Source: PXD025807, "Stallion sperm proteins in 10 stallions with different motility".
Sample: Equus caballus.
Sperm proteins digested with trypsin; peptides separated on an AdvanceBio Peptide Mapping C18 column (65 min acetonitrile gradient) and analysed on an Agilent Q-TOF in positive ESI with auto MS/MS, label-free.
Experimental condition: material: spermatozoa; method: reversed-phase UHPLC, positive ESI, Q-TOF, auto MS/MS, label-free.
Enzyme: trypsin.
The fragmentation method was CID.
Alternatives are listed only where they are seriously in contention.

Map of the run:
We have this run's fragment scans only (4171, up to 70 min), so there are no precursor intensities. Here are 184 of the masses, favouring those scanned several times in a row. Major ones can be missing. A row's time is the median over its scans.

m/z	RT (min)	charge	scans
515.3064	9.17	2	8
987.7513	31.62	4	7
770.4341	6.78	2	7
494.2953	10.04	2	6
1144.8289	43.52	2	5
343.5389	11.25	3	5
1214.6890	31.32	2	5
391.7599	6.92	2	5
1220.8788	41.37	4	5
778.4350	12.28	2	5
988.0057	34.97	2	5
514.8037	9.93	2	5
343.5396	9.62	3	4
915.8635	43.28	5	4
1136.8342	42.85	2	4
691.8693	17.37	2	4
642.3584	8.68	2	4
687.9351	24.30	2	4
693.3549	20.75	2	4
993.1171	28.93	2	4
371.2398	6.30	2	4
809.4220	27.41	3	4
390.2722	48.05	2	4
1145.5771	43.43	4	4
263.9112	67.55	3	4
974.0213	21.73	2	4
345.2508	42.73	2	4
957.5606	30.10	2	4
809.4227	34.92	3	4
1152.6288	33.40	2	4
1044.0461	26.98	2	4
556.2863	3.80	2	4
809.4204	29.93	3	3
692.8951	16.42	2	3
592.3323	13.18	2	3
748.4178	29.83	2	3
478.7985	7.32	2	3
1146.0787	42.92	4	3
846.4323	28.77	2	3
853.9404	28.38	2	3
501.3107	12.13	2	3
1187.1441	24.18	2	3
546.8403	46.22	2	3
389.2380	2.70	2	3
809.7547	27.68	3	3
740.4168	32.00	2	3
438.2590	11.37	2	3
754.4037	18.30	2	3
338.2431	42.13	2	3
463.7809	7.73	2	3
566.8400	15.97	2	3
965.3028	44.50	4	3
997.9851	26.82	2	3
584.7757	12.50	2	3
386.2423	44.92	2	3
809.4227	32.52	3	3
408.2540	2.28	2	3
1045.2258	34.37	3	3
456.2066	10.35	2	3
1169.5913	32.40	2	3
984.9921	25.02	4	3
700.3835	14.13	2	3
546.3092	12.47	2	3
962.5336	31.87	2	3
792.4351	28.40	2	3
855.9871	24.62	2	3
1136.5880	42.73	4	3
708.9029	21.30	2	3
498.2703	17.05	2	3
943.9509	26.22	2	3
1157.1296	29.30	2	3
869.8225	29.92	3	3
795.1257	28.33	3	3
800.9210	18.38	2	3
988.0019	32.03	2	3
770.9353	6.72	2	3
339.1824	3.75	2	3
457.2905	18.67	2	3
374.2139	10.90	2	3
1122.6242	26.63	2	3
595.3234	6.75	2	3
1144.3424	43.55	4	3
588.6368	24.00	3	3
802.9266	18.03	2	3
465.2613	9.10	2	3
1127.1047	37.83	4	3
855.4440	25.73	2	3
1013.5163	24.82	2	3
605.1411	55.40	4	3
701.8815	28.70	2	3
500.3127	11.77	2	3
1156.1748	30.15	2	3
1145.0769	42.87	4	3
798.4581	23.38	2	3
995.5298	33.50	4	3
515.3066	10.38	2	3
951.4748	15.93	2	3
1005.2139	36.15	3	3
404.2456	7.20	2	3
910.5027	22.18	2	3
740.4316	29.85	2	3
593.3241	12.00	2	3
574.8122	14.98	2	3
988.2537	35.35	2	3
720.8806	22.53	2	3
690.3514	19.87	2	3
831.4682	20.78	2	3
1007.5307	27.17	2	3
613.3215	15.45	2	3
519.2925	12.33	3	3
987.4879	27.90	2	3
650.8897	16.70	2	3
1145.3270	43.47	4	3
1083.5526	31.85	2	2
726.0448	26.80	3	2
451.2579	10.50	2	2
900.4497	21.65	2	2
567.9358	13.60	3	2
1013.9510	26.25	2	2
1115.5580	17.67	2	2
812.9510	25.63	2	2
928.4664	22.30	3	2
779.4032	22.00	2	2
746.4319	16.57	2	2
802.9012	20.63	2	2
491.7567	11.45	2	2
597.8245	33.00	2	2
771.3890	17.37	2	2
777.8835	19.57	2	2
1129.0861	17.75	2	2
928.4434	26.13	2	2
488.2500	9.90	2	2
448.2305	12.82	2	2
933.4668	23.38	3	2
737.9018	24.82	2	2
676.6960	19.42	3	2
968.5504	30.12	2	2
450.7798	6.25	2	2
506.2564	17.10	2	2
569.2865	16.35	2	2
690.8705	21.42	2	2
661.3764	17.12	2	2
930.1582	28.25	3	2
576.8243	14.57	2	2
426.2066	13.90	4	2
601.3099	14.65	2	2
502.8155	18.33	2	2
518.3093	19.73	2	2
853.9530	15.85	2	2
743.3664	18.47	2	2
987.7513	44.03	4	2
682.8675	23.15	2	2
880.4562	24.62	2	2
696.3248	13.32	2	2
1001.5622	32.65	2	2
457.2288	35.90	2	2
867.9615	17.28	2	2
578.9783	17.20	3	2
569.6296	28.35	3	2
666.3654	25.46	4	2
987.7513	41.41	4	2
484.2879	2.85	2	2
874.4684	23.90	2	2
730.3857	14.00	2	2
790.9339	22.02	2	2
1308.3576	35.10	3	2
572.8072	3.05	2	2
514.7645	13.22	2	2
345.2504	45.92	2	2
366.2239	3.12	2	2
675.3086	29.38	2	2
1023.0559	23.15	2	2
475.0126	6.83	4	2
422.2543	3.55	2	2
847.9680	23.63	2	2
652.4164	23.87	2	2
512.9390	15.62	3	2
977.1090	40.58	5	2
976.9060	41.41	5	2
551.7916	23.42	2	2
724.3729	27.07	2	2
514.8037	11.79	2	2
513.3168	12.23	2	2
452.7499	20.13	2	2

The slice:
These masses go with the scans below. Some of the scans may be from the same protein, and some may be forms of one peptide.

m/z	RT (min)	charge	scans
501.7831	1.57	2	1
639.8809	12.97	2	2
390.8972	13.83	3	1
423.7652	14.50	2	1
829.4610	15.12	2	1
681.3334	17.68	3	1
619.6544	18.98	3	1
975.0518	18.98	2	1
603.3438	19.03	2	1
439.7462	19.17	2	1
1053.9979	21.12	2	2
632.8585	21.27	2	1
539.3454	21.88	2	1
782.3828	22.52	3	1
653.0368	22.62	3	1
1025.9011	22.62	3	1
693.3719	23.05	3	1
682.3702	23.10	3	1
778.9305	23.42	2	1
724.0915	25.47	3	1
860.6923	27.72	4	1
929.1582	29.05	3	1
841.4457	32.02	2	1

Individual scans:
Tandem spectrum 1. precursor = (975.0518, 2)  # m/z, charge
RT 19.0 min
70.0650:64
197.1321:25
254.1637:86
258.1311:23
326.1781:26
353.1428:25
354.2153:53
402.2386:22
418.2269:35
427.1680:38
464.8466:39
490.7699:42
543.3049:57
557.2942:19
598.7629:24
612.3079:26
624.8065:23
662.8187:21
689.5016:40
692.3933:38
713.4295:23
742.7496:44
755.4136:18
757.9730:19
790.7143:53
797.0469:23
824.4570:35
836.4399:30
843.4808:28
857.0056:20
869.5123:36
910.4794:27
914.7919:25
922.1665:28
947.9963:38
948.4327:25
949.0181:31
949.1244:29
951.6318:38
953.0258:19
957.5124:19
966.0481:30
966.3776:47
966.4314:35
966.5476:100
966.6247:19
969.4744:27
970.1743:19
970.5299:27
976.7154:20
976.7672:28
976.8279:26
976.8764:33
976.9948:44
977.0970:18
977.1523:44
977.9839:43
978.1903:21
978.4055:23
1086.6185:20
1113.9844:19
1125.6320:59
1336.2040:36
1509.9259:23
Best hit: RPSVALAEQNQVATLPVR
How sure: 60%
Peak identities:
1125.6320 y10
755.4136 y14^2+
254.1637 b2
824.4570 b8
354.2153 y3-NH3
966.0481 p-H2O^2+
966.5476 p-NH3^2+
70.0650 P immonium

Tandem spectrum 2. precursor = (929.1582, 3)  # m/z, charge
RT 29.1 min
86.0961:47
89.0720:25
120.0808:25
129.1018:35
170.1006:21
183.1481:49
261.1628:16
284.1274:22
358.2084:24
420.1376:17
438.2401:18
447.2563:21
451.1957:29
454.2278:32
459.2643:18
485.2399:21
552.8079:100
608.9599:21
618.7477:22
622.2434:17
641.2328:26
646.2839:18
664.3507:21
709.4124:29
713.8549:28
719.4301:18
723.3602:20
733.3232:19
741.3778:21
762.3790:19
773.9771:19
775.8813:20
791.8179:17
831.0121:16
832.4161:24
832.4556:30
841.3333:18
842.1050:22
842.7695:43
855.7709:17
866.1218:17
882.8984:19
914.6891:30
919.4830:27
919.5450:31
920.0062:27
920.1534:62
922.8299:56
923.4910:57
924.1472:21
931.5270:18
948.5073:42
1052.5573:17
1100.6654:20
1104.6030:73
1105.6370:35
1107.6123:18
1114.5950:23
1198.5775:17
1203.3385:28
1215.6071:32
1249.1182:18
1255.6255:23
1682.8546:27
Best hit: AAEKGVYIVGSSGFDSIPADLGVIYTR
How sure: 60%
Peak identities:
1104.6030 y10
552.8079 y10^2+
832.4556 b8
931.5270 b9
741.3778 b15^2+
1255.6255 b25^2+
919.4830 y8-NH3
775.8813 b16-H2O^2+
832.4161 b17-H2O^2+
923.4910 p-NH3^3+
454.2278 internal PADLG
86.0961 L/I immonium
120.0808 F immonium

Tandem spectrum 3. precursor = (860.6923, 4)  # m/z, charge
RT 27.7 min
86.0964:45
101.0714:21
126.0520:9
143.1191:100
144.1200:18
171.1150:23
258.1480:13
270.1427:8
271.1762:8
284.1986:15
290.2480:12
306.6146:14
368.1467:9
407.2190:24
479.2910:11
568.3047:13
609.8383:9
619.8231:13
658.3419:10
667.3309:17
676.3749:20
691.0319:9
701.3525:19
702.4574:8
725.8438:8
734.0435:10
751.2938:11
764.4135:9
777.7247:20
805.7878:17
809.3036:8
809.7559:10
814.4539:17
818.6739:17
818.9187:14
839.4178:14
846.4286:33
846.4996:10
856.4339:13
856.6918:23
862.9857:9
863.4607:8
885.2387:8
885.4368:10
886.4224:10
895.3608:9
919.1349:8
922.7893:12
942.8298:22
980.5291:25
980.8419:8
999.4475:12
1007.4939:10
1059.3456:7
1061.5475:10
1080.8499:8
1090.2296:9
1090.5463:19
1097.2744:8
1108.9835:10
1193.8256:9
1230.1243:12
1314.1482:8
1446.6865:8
Best hit: GLSDELALVDLDEGRLRGETMDLQHGSPFLR
How sure: 60%
Peak identities:
676.3749 y6
407.2190 y7^2+
701.3525 y12^2+
809.7559 y21^3+
1061.5475 y28^3+
1090.5463 y29^3+
846.4286 y30^4+
171.1150 b2
258.1480 b3
1314.1482 b24^2+
271.1762 y2-NH3
143.1191 a2
856.4339 p-NH3^4+
284.1986 internal ALV
86.0964 L/I immonium
101.0714 Q immonium
856.6918 p-NH3^4+ M+1

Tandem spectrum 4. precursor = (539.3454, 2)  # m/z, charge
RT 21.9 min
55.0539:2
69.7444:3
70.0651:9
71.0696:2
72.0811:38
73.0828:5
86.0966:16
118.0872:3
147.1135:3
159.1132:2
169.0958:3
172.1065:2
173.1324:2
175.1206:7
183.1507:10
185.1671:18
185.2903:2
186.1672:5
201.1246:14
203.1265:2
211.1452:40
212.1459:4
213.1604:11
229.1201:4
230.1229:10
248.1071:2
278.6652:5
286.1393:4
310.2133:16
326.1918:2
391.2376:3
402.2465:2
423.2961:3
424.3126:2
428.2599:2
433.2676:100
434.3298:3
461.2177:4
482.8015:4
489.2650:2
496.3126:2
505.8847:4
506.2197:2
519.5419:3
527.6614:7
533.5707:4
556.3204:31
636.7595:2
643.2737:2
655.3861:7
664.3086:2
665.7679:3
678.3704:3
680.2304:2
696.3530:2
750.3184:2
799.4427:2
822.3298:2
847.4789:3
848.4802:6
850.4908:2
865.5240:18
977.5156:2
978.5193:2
Best hit: LVPIVPGINR
How sure: 99%
Peak identities:
175.1206 y1
402.2465 y3
556.3204 y5
278.6652 y5^2+
655.3861 y6
865.5240 y8
433.2676 y8^2+
482.8015 y9^2+
213.1604 b2
310.2133 b3
423.2961 b4
185.1671 a2
183.1507 internal PI-CO
211.1452 internal PI
70.0651 P immonium
72.0811 V immonium
86.0966 L/I immonium
71.0696 P immonium M+1
212.1459 internal PI M+1

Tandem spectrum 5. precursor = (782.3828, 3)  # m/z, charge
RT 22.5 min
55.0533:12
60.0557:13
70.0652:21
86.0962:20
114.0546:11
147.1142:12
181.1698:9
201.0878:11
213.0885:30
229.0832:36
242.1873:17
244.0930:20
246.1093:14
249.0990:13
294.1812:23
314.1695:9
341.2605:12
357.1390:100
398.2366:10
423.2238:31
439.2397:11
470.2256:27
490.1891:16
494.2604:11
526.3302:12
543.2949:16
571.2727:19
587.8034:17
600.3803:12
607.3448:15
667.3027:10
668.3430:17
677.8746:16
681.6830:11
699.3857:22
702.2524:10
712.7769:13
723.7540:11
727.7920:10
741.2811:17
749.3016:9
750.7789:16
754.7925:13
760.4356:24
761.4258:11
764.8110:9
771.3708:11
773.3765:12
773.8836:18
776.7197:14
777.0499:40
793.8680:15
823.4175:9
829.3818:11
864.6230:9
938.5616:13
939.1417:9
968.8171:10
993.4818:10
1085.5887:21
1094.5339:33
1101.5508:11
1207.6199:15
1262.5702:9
Best hit: no peptide assigned

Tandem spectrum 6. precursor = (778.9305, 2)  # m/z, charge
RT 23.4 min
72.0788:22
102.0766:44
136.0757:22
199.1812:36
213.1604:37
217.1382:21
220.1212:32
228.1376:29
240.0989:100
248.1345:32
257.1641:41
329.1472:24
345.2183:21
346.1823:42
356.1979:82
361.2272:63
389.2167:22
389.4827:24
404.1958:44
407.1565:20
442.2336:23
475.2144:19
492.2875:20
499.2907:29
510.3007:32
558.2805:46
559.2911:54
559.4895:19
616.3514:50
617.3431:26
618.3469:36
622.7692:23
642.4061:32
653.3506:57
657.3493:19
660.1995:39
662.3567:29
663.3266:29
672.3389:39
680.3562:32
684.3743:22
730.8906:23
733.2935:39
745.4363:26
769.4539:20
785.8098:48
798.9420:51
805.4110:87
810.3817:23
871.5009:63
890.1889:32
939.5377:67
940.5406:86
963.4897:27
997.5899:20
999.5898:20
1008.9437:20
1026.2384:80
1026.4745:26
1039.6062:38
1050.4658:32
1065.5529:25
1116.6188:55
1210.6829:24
Best hit: EQALMIQTVGITPR
How sure: 90%
Peak identities:
642.4061 y6
871.5009 y8
329.1472 b3
442.2336 b4
356.1979 y3-NH3
1210.6829 y11-H2O
240.0989 b2-H2O
72.0788 V immonium

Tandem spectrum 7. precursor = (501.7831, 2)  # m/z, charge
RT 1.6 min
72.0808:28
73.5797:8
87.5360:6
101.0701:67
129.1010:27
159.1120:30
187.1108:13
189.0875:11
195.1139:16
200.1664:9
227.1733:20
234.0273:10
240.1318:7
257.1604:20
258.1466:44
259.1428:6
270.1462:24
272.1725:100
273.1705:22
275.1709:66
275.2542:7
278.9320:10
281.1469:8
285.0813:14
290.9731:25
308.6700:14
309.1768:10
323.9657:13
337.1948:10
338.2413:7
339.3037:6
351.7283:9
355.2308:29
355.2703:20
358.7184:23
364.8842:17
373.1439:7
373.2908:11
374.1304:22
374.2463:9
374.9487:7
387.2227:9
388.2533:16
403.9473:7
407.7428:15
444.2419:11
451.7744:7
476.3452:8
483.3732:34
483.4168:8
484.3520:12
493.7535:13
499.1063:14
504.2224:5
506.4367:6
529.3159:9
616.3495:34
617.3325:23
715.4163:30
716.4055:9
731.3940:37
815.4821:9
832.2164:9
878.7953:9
Best hit: TSVVSKEPR
How sure: 98%
Peak identities:
272.1725 y2
529.3159 y4
616.3495 y5
308.6700 y5^2+
715.4163 y6
407.7428 y7^2+
189.0875 b2
387.2227 b4
731.3940 b7
270.1462 b3-H2O
72.0808 V immonium

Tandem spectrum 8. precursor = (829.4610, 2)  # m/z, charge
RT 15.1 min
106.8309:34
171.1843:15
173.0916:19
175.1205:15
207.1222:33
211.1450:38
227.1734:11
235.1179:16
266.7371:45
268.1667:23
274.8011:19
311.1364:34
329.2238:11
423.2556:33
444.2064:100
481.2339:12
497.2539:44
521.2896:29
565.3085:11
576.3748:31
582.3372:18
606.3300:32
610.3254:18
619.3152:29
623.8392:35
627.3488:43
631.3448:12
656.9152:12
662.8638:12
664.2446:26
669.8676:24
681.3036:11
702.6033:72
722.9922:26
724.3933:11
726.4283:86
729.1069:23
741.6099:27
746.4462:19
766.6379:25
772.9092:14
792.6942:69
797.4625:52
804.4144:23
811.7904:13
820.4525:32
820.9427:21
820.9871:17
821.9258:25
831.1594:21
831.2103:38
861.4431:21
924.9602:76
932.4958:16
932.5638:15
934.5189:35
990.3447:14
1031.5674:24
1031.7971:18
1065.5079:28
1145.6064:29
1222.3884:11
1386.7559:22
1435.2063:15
Best hit: ILTANNPHAPQNIVR
How sure: 99%
Peak identities:
175.1205 y1
726.4283 y6
797.4625 y7
934.5189 y8
1031.5674 y9
1145.6064 y10
772.9092 y14^2+
227.1734 b2
627.3488 b6
724.3933 b7
861.4431 b8
932.4958 b9
610.3254 b6-NH3
820.4525 p-H2O^2+
820.9427 p-NH3^2+

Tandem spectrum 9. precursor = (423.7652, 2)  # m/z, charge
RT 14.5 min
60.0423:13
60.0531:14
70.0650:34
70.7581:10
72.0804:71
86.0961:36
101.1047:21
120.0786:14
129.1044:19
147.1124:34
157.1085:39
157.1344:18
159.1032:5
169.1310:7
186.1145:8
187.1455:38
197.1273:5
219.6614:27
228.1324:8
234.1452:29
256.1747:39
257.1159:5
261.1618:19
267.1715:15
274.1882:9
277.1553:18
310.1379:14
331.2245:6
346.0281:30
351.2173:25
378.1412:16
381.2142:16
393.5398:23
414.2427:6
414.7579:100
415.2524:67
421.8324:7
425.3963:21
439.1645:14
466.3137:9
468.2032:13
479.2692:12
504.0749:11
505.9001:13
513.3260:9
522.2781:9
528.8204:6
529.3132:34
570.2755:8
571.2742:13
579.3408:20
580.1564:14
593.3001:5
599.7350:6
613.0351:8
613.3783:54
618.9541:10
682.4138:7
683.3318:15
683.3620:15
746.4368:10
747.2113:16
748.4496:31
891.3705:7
Best hit: RVPLFSK
How sure: 80%
Peak identities:
147.1124 y1
234.1452 y2
381.2142 y3
256.1747 b2
466.3137 b4
613.3783 b5
682.4138 b6-H2O
414.7579 p-H2O^2+
415.2524 p-NH3^2+
197.1273 internal VP
261.1618 internal LF
70.0650 P immonium
72.0804 V immonium
86.0961 L/I immonium
120.0786 F immonium

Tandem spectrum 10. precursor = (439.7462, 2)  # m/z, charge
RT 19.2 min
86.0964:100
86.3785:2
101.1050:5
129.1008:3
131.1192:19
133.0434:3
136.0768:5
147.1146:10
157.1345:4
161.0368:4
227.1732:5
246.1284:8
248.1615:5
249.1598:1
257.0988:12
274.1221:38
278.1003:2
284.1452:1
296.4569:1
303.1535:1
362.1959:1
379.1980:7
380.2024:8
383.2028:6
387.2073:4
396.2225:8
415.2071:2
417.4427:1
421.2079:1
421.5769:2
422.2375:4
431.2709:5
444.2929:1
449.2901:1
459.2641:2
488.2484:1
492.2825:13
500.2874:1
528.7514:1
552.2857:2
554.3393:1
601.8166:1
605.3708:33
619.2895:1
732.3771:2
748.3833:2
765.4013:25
Best hit: LC[Carbamidomethyl]LIMTK
How sure: 99%
Peak identities:
147.1146 y1
248.1615 y2
379.1980 y3
492.2825 y4
605.3708 y5
765.4013 y6
383.2028 y6^2+
274.1221 b2
387.2073 b3
500.2874 b4
732.3771 b6
129.1008 y1-H2O
748.3833 y6-NH3
246.1284 a2
227.1732 internal LI
459.2641 internal LIMT
86.0964 L/I immonium
133.0434 C(cam) immonium

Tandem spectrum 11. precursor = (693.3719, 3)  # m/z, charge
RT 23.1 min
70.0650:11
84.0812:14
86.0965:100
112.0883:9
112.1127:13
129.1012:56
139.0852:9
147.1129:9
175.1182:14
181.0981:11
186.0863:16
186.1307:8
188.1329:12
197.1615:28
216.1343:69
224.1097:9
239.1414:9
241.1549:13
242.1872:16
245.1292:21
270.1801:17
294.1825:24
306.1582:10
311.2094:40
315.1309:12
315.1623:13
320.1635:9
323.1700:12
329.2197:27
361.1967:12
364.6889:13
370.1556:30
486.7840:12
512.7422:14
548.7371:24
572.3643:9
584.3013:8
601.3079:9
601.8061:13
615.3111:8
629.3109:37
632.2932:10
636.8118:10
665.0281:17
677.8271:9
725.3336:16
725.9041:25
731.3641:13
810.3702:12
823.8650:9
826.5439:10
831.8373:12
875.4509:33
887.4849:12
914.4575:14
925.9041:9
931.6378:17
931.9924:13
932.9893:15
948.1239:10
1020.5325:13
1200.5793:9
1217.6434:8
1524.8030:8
Best hit: SKLPEYLDIKYVPPEMR
How sure: 90%
Peak identities:
175.1182 y1
306.1582 y2
629.3109 y5
315.1623 y5^2+
364.6889 y6^2+
875.4509 y14^2+
931.9924 y15^2+
216.1343 b2
329.2197 b3
615.3111 y10-H2O^2+
311.2094 b3-H2O
294.1825 internal VPP
731.3641 internal PEYLDI
70.0650 P immonium
84.0812 K-NH3 immonium
86.0965 L/I immonium
112.0883 R-NH3 immonium

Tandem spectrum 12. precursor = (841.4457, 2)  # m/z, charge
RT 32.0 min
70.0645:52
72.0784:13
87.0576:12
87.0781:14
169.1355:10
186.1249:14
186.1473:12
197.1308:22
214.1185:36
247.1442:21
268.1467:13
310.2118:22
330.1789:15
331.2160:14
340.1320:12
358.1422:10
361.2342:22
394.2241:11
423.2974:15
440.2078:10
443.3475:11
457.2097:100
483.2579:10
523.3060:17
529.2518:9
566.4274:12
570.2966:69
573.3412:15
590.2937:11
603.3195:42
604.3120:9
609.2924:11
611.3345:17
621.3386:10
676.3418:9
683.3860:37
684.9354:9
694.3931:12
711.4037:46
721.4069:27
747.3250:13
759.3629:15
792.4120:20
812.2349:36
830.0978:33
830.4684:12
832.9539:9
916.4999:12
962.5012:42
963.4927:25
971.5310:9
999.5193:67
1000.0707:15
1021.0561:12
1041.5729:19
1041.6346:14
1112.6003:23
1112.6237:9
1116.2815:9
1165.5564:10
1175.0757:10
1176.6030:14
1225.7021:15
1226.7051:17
Best hit: VFFLNVPFDSVLER
How sure: 60%
Peak identities:
962.5012 y8
247.1442 b2
621.3386 b5
603.3195 b5-H2O
604.3120 b5-NH3
832.9539 p-NH3^2+
70.0645 P immonium
72.0784 V immonium

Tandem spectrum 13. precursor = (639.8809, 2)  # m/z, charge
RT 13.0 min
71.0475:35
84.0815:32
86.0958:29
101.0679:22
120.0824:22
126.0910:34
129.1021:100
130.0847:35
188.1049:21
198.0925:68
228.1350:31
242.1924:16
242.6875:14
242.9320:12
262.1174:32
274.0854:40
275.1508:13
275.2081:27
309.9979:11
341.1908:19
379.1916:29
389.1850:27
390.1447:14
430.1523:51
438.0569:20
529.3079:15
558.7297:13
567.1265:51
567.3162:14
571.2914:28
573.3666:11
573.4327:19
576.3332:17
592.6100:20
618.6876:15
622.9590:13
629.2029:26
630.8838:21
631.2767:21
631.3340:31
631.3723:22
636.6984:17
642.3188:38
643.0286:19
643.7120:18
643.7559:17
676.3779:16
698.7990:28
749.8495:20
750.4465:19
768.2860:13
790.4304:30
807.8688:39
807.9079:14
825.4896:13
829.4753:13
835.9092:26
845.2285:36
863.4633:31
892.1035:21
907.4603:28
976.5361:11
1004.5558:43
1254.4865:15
Best hit: RATTVFNTLKK
How sure: 90%
Peak identities:
275.2081 y2
750.4465 y6
529.3079 b5
676.3779 b6
790.4304 b7
1004.5558 b9
129.1021 y1-H2O
130.0847 y1-NH3
630.8838 p-H2O^2+
631.3723 p-NH3^2+
84.0815 K-NH3 immonium
86.0958 L/I immonium
120.0824 F immonium

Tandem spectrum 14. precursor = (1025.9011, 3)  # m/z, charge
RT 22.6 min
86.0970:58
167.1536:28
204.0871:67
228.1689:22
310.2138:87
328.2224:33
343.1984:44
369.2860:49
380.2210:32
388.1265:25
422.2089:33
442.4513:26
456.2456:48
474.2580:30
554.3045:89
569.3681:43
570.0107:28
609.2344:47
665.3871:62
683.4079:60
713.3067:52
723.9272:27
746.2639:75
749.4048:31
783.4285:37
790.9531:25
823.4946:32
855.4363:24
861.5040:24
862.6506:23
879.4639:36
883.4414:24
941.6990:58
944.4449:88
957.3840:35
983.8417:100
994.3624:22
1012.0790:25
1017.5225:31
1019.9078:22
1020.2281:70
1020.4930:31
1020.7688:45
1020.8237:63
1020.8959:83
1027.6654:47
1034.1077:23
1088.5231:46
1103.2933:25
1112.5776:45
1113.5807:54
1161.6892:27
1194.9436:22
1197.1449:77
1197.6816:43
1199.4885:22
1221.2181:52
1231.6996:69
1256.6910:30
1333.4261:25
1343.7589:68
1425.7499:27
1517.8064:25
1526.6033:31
Best hit: LITLQNPETKYPLPLIEKEQISHNTR
How sure: 90%
Peak identities:
855.4363 y7
1112.5776 y9
1197.1449 y20^2+
328.2224 b3
569.3681 b5
683.4079 b6
861.5040 b15^2+
1231.6996 b21^2+
1343.7589 b23^2+
310.2138 b3-H2O
665.3871 b6-H2O
1019.9078 p-H2O^3+
1020.2281 p-NH3^3+
343.1984 internal TLQ
456.2456 internal PETK
86.0970 L/I immonium
1113.5807 y9 M+1

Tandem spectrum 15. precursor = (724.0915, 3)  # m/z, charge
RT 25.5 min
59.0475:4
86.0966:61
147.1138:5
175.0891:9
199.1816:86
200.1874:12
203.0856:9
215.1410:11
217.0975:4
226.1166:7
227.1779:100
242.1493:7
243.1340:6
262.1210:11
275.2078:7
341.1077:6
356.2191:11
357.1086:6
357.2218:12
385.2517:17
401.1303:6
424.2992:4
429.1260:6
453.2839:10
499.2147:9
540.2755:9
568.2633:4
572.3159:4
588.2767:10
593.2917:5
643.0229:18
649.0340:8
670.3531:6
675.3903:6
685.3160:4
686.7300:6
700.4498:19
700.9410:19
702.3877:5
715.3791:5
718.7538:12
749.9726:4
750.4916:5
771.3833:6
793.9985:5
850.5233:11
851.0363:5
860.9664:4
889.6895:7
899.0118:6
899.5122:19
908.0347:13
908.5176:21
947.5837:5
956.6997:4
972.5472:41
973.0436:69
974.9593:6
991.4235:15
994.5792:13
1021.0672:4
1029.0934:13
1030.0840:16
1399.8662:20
Best hit: ILEDNSVPQVKDIIFAIKK
How sure: 99%
Peak identities:
147.1138 y1
275.2078 y2
947.5837 y8
1399.8662 y12
700.4498 y12^2+
749.9726 y13^2+
850.5233 y15^2+
908.0347 y16^2+
972.5472 y17^2+
1029.0934 y18^2+
227.1779 b2
356.2191 b3
771.3833 b7
899.0118 y16-H2O^2+
899.5122 y16-NH3^2+
568.2633 b5-NH3
199.1816 a2
215.1410 internal LE-CO
243.1340 internal LE
453.2839 internal PQVK
86.0966 L/I immonium
200.1874 a2 M+1
973.0436 y17^2+ M+1

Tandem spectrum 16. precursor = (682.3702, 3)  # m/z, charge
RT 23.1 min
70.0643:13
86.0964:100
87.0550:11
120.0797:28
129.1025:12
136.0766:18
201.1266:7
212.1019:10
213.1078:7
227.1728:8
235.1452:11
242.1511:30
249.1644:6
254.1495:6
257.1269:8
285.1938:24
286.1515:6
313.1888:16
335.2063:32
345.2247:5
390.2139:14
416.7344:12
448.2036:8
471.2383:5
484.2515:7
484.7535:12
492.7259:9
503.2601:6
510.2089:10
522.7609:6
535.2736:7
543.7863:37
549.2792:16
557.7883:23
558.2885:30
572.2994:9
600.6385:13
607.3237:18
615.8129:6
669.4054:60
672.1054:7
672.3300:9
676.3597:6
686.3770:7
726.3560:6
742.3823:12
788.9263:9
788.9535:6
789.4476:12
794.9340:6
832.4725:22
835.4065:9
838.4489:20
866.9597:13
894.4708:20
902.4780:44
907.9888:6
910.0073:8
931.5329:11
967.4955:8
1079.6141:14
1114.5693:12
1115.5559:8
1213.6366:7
Best hit: AGLAGSREPQFVYPNIIGR
How sure: 99%
Peak identities:
345.2247 y3
669.4054 y6
335.2063 y6^2+
832.4725 y7
416.7344 y7^2+
931.5329 y8
794.9340 y13^2+
838.4489 y14^2+
866.9597 y15^2+
902.4780 y16^2+
242.1511 b3
313.1888 b4
742.3823 b8
967.4955 b10
484.2515 b10^2+
1114.5693 b11
557.7883 b11^2+
1213.6366 b12
607.3237 b12^2+
549.2792 b11-NH3^2+
285.1938 a4
676.3597 p-H2O^3+
212.1019 internal PN
286.1515 internal RE
70.0643 P immonium
86.0964 L/I immonium
87.0550 N immonium
120.0797 F immonium
136.0766 Y immonium
558.2885 b11^2+ M+1

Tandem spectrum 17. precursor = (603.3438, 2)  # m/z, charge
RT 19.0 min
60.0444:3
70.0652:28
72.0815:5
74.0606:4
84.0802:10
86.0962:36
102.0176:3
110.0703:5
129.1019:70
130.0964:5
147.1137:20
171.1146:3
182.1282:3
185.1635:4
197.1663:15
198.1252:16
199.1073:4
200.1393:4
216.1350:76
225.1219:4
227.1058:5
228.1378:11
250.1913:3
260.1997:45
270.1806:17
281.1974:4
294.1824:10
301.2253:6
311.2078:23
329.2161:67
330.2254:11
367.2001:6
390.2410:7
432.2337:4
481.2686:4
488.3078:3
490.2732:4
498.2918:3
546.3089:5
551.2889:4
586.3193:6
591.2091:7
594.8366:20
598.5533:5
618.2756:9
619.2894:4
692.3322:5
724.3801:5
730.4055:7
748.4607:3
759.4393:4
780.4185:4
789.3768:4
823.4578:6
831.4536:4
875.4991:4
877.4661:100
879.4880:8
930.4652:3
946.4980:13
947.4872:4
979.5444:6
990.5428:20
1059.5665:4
Best hit: SKLPEYLDIK
How sure: 99%
Peak identities:
147.1137 y1
260.1997 y2
488.3078 y4
780.4185 y6
877.4661 y7
990.5428 y8
216.1350 b2
329.2161 b3
831.4536 b7
946.4980 b8
1059.5665 b9
129.1019 y1-H2O
198.1252 b2-H2O
199.1073 b2-NH3
311.2078 b3-H2O
60.0444 a1
301.2253 a3
594.8366 p-NH3^2+
618.2756 internal PEYLD
70.0652 P immonium
84.0802 K-NH3 immonium
86.0962 L/I immonium

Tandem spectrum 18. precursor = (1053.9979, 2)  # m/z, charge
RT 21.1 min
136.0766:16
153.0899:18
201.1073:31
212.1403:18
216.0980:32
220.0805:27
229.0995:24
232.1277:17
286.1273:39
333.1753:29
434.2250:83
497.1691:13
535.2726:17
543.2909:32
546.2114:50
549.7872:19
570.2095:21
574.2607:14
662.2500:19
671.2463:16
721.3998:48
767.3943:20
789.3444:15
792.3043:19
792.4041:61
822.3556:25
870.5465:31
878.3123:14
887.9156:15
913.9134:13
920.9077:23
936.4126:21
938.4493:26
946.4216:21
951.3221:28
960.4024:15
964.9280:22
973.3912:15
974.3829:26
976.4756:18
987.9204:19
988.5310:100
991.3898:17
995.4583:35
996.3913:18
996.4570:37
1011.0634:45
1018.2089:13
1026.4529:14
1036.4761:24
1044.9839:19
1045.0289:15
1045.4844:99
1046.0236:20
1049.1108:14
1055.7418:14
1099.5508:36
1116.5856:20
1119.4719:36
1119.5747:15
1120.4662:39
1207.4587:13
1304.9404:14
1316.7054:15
Best hit: GPMMEMNSIQPVKETTTNV
How sure: 99%
Peak identities:
232.1277 y2
333.1753 y3
434.2250 y4
535.2726 y5
792.4041 y7
988.5310 y9
1116.5856 y10
1316.7054 y12
286.1273 b3
546.2114 b5
878.3123 b8
991.3898 b9
1119.4719 b10
887.9156 b16^2+
938.4493 b17^2+
995.4583 b18^2+
1099.5508 y10-NH3
549.7872 y10-H2O^2+
973.3912 b9-H2O
974.3829 b9-NH3
1044.9839 p-H2O^2+
1045.4844 p-NH3^2+
201.1073 internal PM-CO
216.0980 internal TN
229.0995 internal PM
1120.4662 b10 M+1

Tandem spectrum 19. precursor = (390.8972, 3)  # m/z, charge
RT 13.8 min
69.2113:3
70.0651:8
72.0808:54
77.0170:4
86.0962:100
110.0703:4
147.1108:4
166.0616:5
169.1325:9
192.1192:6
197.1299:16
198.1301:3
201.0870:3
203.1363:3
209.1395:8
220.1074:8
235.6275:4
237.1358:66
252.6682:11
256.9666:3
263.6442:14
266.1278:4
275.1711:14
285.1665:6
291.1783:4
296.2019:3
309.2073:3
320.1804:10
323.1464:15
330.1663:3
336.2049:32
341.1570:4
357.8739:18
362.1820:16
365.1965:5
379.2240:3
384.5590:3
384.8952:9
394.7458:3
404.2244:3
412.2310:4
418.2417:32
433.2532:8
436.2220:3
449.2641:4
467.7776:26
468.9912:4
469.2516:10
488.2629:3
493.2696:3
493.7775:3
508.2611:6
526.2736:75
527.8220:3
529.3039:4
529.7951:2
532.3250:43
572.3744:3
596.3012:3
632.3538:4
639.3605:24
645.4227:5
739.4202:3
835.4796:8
Best hit: VHVPVIGGHAGK
How sure: 99%
Peak identities:
147.1108 y1
275.1711 y3
412.2310 y4
469.2516 y5
526.2736 y6
263.6442 y6^2+
639.3605 y7
320.1804 y7^2+
835.4796 y9
418.2417 y9^2+
467.7776 y10^2+
357.8739 y11^3+
237.1358 b2
336.2049 b3
433.2532 b4
532.3250 b5
209.1395 a2
384.8952 p-H2O^3+
169.1325 internal VP-CO
197.1299 internal VP
323.1464 internal GGHA
365.1965 internal IGGH
70.0651 P immonium
72.0808 V immonium
86.0962 L/I immonium
110.0703 H immonium

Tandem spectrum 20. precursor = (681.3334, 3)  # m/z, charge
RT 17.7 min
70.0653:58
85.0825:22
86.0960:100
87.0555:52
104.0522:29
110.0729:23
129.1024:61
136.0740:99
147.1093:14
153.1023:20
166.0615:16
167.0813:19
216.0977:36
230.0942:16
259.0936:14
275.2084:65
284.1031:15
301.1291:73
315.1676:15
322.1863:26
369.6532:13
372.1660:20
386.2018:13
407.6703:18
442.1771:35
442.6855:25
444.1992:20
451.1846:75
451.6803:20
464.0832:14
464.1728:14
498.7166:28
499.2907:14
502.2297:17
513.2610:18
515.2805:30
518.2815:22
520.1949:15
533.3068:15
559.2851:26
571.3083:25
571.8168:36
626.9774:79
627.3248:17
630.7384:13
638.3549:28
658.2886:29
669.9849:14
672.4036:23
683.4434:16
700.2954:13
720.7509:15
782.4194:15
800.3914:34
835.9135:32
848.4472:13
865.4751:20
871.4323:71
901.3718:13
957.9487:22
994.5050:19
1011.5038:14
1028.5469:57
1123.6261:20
Best hit: YHAAPC[Carbamidomethyl]NSIYNISFEKK
How sure: 99%
Peak identities:
275.2084 y2
638.3549 y5
865.4751 y7
1028.5469 y8
571.3083 y9^2+
800.3914 y13^2+
835.9135 y14^2+
871.4323 y15^2+
626.9774 y16^3+
301.1291 b2
372.1660 b3
700.2954 b6
407.6703 b7^2+
901.3718 b8
451.1846 b8^2+
129.1024 y1-H2O
533.3068 y4-H2O
848.4472 y7-NH3
1011.5038 y8-NH3
1123.6261 y9-H2O
442.1771 b8-H2O^2+
498.7166 b9-H2O^2+
315.1676 internal NSI
70.0653 P immonium
86.0960 L/I immonium
87.0555 N immonium
110.0729 H immonium
136.0740 Y immonium

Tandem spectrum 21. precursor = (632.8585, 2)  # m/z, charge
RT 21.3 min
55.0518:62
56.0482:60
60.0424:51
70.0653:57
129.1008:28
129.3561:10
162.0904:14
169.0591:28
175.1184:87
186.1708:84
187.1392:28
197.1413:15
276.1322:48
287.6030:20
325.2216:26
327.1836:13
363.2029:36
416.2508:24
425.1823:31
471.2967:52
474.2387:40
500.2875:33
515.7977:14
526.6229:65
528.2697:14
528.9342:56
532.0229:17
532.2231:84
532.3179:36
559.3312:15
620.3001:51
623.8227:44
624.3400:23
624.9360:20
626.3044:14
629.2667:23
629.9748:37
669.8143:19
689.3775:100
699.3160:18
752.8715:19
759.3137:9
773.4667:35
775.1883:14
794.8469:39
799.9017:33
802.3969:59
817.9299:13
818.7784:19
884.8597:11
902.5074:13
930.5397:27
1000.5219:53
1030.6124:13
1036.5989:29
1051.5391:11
Best hit: FSKEQLPIFR
How sure: 99%
Peak identities:
175.1184 y1
532.3179 y4
773.4667 y6
902.5074 y7
1030.6124 y8
515.7977 y8^2+
559.3312 y9^2+
363.2029 b3
620.3001 b5
474.2387 b4-H2O
624.3400 p-NH3^2+
471.2967 internal LPIF
70.0653 P immonium

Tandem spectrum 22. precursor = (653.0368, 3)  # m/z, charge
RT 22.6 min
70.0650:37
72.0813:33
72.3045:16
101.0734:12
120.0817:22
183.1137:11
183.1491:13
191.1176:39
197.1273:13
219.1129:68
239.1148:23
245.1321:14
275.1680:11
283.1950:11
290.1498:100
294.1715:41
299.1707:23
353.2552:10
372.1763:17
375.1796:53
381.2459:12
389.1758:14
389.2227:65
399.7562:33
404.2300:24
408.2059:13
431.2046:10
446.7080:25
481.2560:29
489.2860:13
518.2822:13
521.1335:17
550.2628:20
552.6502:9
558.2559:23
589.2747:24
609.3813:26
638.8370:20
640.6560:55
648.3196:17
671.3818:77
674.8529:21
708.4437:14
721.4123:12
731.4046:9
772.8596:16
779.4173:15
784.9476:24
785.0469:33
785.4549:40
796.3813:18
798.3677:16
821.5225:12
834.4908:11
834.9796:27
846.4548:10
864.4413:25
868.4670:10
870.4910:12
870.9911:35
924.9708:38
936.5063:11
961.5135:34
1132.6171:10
Best hit: FAAVQVPIAVPADQKFQK
How sure: 90%
Peak identities:
275.1680 y2
864.4413 y7
961.5135 y8
481.2560 y8^2+
671.3818 y12^2+
784.9476 y14^2+
834.4908 y15^2+
219.1129 b2
290.1498 b3
389.2227 b4
404.2300 y3-H2O
846.4548 y7-H2O
191.1176 a2
299.1707 internal AVQ
70.0650 P immonium
72.0813 V immonium
120.0817 F immonium
785.4549 y14^2+ M+1

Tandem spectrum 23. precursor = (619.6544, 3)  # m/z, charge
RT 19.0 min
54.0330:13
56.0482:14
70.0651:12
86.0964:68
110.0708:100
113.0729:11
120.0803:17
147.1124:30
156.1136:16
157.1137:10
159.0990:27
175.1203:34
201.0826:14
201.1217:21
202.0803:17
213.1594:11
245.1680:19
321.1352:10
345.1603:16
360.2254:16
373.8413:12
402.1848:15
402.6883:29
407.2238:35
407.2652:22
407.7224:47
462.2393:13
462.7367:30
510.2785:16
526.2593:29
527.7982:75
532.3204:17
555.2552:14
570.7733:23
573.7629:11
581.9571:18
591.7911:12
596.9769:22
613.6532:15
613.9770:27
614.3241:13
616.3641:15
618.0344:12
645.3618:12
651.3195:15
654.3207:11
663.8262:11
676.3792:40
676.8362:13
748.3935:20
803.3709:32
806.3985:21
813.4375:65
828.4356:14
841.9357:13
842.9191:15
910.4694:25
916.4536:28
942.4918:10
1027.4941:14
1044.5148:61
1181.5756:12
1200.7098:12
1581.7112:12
Best hit: LRGETMDLQHGSPFLR
How sure: 90%
Peak identities:
175.1203 y1
532.3204 y4
676.3792 y6
813.4375 y7
407.2238 y7^2+
527.7982 y9^2+
581.9571 y15^3+
803.3709 b7
402.1848 b7^2+
916.4536 b8
1044.5148 b9
1181.5756 b10
841.9357 b15^2+
462.2393 y8-H2O^2+
462.7367 y8-NH3^2+
1027.4941 b9-NH3
654.3207 b12-H2O^2+
613.6532 p-H2O^3+
613.9770 p-NH3^3+
70.0651 P immonium
86.0964 L/I immonium
110.0708 H immonium
120.0803 F immonium

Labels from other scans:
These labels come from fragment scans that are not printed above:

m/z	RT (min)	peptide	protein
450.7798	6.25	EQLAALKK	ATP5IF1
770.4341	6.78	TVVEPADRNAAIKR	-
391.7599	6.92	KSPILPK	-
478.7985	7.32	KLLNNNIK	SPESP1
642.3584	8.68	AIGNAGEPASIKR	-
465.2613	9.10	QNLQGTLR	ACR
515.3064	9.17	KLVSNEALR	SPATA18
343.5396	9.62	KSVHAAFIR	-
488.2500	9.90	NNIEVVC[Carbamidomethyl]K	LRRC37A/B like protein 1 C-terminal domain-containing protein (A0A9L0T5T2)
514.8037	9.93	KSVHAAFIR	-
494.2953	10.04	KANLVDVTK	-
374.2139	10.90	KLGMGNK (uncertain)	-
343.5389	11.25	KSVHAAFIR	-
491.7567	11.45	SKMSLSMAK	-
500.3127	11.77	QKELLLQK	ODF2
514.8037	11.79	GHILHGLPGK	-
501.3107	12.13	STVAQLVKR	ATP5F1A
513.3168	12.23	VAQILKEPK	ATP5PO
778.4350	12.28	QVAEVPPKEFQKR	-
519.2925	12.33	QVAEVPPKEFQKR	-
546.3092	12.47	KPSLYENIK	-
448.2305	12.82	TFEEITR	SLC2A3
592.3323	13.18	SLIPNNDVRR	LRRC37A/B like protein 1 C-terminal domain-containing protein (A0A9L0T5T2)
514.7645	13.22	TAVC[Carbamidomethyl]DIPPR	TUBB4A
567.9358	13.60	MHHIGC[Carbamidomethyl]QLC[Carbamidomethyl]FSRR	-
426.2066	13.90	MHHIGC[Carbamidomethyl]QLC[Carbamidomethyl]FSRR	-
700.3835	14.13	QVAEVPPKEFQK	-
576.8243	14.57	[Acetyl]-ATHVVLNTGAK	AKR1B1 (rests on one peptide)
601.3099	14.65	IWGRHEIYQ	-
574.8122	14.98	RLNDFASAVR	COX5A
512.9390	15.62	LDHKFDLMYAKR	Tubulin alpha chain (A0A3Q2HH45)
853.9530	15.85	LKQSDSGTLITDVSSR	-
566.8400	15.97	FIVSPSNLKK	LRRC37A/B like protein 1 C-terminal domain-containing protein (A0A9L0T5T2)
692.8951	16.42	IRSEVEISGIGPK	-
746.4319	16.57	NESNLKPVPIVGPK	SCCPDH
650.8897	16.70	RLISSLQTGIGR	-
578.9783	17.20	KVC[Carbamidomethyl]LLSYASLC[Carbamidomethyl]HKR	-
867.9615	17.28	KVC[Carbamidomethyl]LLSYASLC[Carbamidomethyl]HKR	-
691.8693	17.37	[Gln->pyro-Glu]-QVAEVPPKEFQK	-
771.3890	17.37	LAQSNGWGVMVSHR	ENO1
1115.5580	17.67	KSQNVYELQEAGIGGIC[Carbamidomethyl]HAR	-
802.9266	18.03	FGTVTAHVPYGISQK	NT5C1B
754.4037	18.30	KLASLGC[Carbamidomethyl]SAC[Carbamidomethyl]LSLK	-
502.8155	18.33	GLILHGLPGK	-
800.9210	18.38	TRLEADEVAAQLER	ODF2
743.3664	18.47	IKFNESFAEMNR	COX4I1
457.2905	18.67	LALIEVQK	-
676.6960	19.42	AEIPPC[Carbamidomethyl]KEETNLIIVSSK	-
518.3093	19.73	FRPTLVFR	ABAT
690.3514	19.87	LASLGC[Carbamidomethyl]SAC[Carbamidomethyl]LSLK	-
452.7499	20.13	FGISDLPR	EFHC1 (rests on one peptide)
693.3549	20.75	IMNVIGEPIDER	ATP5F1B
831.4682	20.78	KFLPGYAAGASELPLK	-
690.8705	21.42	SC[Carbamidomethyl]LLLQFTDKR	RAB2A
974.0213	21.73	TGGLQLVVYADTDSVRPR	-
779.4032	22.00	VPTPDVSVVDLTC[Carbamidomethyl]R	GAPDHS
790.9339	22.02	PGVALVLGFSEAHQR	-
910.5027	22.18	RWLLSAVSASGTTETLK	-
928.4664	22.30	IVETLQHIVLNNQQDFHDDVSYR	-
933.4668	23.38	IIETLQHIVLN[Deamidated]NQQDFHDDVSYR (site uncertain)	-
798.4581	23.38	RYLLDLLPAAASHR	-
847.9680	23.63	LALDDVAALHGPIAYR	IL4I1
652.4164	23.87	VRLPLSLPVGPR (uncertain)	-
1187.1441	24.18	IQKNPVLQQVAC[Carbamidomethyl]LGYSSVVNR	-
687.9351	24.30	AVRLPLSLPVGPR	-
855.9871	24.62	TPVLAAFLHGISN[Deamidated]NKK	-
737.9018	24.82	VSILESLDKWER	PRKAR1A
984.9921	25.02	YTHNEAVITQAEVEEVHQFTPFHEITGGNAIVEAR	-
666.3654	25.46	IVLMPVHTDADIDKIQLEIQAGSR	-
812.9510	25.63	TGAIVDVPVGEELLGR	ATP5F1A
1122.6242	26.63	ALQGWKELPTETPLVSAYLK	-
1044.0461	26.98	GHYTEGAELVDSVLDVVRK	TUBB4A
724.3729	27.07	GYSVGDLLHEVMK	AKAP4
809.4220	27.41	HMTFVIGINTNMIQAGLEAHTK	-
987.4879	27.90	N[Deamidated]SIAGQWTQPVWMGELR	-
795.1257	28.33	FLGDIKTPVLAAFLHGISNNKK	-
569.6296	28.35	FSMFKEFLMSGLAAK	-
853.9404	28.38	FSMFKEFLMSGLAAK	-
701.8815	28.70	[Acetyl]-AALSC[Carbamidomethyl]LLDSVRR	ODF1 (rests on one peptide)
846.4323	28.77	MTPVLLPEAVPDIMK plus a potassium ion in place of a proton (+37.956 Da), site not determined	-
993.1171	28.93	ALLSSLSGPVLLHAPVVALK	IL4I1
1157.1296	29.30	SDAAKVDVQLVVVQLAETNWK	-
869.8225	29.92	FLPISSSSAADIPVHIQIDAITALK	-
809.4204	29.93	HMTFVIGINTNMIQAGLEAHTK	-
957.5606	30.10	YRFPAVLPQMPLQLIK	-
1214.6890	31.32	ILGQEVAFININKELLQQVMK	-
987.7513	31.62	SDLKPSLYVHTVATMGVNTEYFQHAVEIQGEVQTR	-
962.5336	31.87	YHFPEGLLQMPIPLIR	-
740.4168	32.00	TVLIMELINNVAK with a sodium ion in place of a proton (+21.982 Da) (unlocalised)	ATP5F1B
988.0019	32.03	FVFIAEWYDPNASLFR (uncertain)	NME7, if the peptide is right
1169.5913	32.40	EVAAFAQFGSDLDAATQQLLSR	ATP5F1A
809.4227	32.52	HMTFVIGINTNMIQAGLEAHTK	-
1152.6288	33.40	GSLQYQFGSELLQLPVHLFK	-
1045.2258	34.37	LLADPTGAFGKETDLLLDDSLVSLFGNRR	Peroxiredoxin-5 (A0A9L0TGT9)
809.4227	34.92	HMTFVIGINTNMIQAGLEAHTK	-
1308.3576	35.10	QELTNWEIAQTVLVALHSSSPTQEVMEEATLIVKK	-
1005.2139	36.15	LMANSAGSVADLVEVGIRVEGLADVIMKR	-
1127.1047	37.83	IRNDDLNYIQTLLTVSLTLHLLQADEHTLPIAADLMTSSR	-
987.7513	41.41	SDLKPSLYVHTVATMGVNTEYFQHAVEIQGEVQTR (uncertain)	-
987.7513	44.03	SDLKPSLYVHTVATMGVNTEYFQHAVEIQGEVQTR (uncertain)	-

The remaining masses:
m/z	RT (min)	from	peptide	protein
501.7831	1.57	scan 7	TSVVSKEPR	CABYR
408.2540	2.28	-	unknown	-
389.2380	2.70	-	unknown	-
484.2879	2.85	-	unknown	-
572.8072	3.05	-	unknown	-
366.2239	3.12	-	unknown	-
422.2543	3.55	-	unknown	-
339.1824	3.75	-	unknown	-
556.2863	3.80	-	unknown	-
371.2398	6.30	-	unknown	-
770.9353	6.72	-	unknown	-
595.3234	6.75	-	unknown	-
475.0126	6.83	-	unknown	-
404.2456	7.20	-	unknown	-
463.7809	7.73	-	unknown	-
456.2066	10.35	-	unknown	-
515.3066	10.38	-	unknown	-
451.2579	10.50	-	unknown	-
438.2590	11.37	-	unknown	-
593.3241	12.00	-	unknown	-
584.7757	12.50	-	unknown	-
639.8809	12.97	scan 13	RATTVFNTLKK	SPESP1
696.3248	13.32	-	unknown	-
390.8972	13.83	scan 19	VHVPVIGGHAGK	MDH2
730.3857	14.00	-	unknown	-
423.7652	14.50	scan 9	RVPLFSK (uncertain)	PLCZ1, if the peptide is right
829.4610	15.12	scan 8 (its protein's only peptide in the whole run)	ILTANNPHAPQNIVR	DNAI1 (rests on one peptide)
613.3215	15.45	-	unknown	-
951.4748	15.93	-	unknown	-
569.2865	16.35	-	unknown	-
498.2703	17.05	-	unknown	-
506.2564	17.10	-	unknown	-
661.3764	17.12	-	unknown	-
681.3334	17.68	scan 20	YHAAPC[Carbamidomethyl]NSIYNISFEKK	ZPBP
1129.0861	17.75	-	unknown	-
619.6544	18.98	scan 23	LRGETMDLQHGSPFLR	LDHAL6B
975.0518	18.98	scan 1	RPSVALAEQNQVATLPVR (uncertain)	HSPB9, if the peptide is right
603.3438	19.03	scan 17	SKLPEYLDIK	SPESP1
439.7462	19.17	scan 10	LC[Carbamidomethyl]LIMTK	AKAP4
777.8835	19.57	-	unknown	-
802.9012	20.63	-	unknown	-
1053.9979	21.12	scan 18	GPMMEMNSIQPVKETTTNV	SLC2A3
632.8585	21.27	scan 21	FSKEQLPIFR	TFAM
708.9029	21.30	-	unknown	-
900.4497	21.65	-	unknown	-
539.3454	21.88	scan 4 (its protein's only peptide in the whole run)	LVPIVPGINR	SPMIP8 (rests on one peptide)
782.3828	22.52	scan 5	unknown	-
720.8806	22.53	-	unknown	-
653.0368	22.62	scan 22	FAAVQVPIAVPADQKFQK	CABYR
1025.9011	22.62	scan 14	LITLQNPETKYPLPLIEKEQISHNTR	CYB5R2
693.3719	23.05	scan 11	SKLPEYLDIKYVPPEMR	SPESP1
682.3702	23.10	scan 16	AGLAGSREPQFVYPNIIGR	ACTRT3
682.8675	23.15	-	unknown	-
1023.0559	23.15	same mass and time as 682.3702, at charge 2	AGLAGSREPQFVYPNIIGR	ACTRT3
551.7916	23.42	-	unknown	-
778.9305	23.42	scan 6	EQALMIQTVGITPR	AK8
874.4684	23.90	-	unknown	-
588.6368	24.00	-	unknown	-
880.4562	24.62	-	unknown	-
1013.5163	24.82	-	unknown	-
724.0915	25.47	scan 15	ILEDNSVPQVKDIIFAIKK	PDHB
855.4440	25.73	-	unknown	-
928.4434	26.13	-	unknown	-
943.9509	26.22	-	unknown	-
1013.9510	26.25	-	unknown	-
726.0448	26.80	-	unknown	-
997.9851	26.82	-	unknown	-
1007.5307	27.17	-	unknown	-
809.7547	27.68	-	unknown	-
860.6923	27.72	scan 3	GLSDELALVDLDEGRLRGETMDLQHGSPFLR (uncertain)	LDHAL6B, if the peptide is right
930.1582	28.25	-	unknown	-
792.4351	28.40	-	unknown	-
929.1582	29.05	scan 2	AAEKGVYIVGSSGFDSIPADLGVIYTR (uncertain)	SCCPDH, if the peptide is right
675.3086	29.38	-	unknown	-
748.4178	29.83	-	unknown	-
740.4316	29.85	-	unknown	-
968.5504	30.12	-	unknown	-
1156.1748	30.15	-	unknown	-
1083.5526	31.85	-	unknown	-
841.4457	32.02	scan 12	VFFLNVPFDSVLER (uncertain)	AK8, if the peptide is right
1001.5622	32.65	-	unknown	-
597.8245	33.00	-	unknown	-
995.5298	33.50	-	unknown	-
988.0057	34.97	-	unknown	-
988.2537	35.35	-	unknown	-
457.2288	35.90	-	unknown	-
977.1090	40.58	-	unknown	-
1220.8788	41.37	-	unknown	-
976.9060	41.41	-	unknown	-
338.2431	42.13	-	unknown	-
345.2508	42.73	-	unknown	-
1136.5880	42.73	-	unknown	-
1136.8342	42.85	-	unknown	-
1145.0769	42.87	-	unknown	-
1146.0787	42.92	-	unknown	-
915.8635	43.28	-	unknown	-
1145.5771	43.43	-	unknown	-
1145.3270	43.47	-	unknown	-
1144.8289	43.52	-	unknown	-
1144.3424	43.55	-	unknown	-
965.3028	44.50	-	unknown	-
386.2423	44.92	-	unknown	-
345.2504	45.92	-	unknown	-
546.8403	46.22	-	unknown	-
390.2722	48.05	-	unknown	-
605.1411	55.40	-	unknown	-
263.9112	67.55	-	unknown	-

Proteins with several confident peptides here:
- Scans 11, 13 and 17: 3 peptides of Sperm equatorial segment protein 1 (SPESP1, A0A3Q2HFA8). These scans cover residues 297-313 and 315-325 of its 355 residues.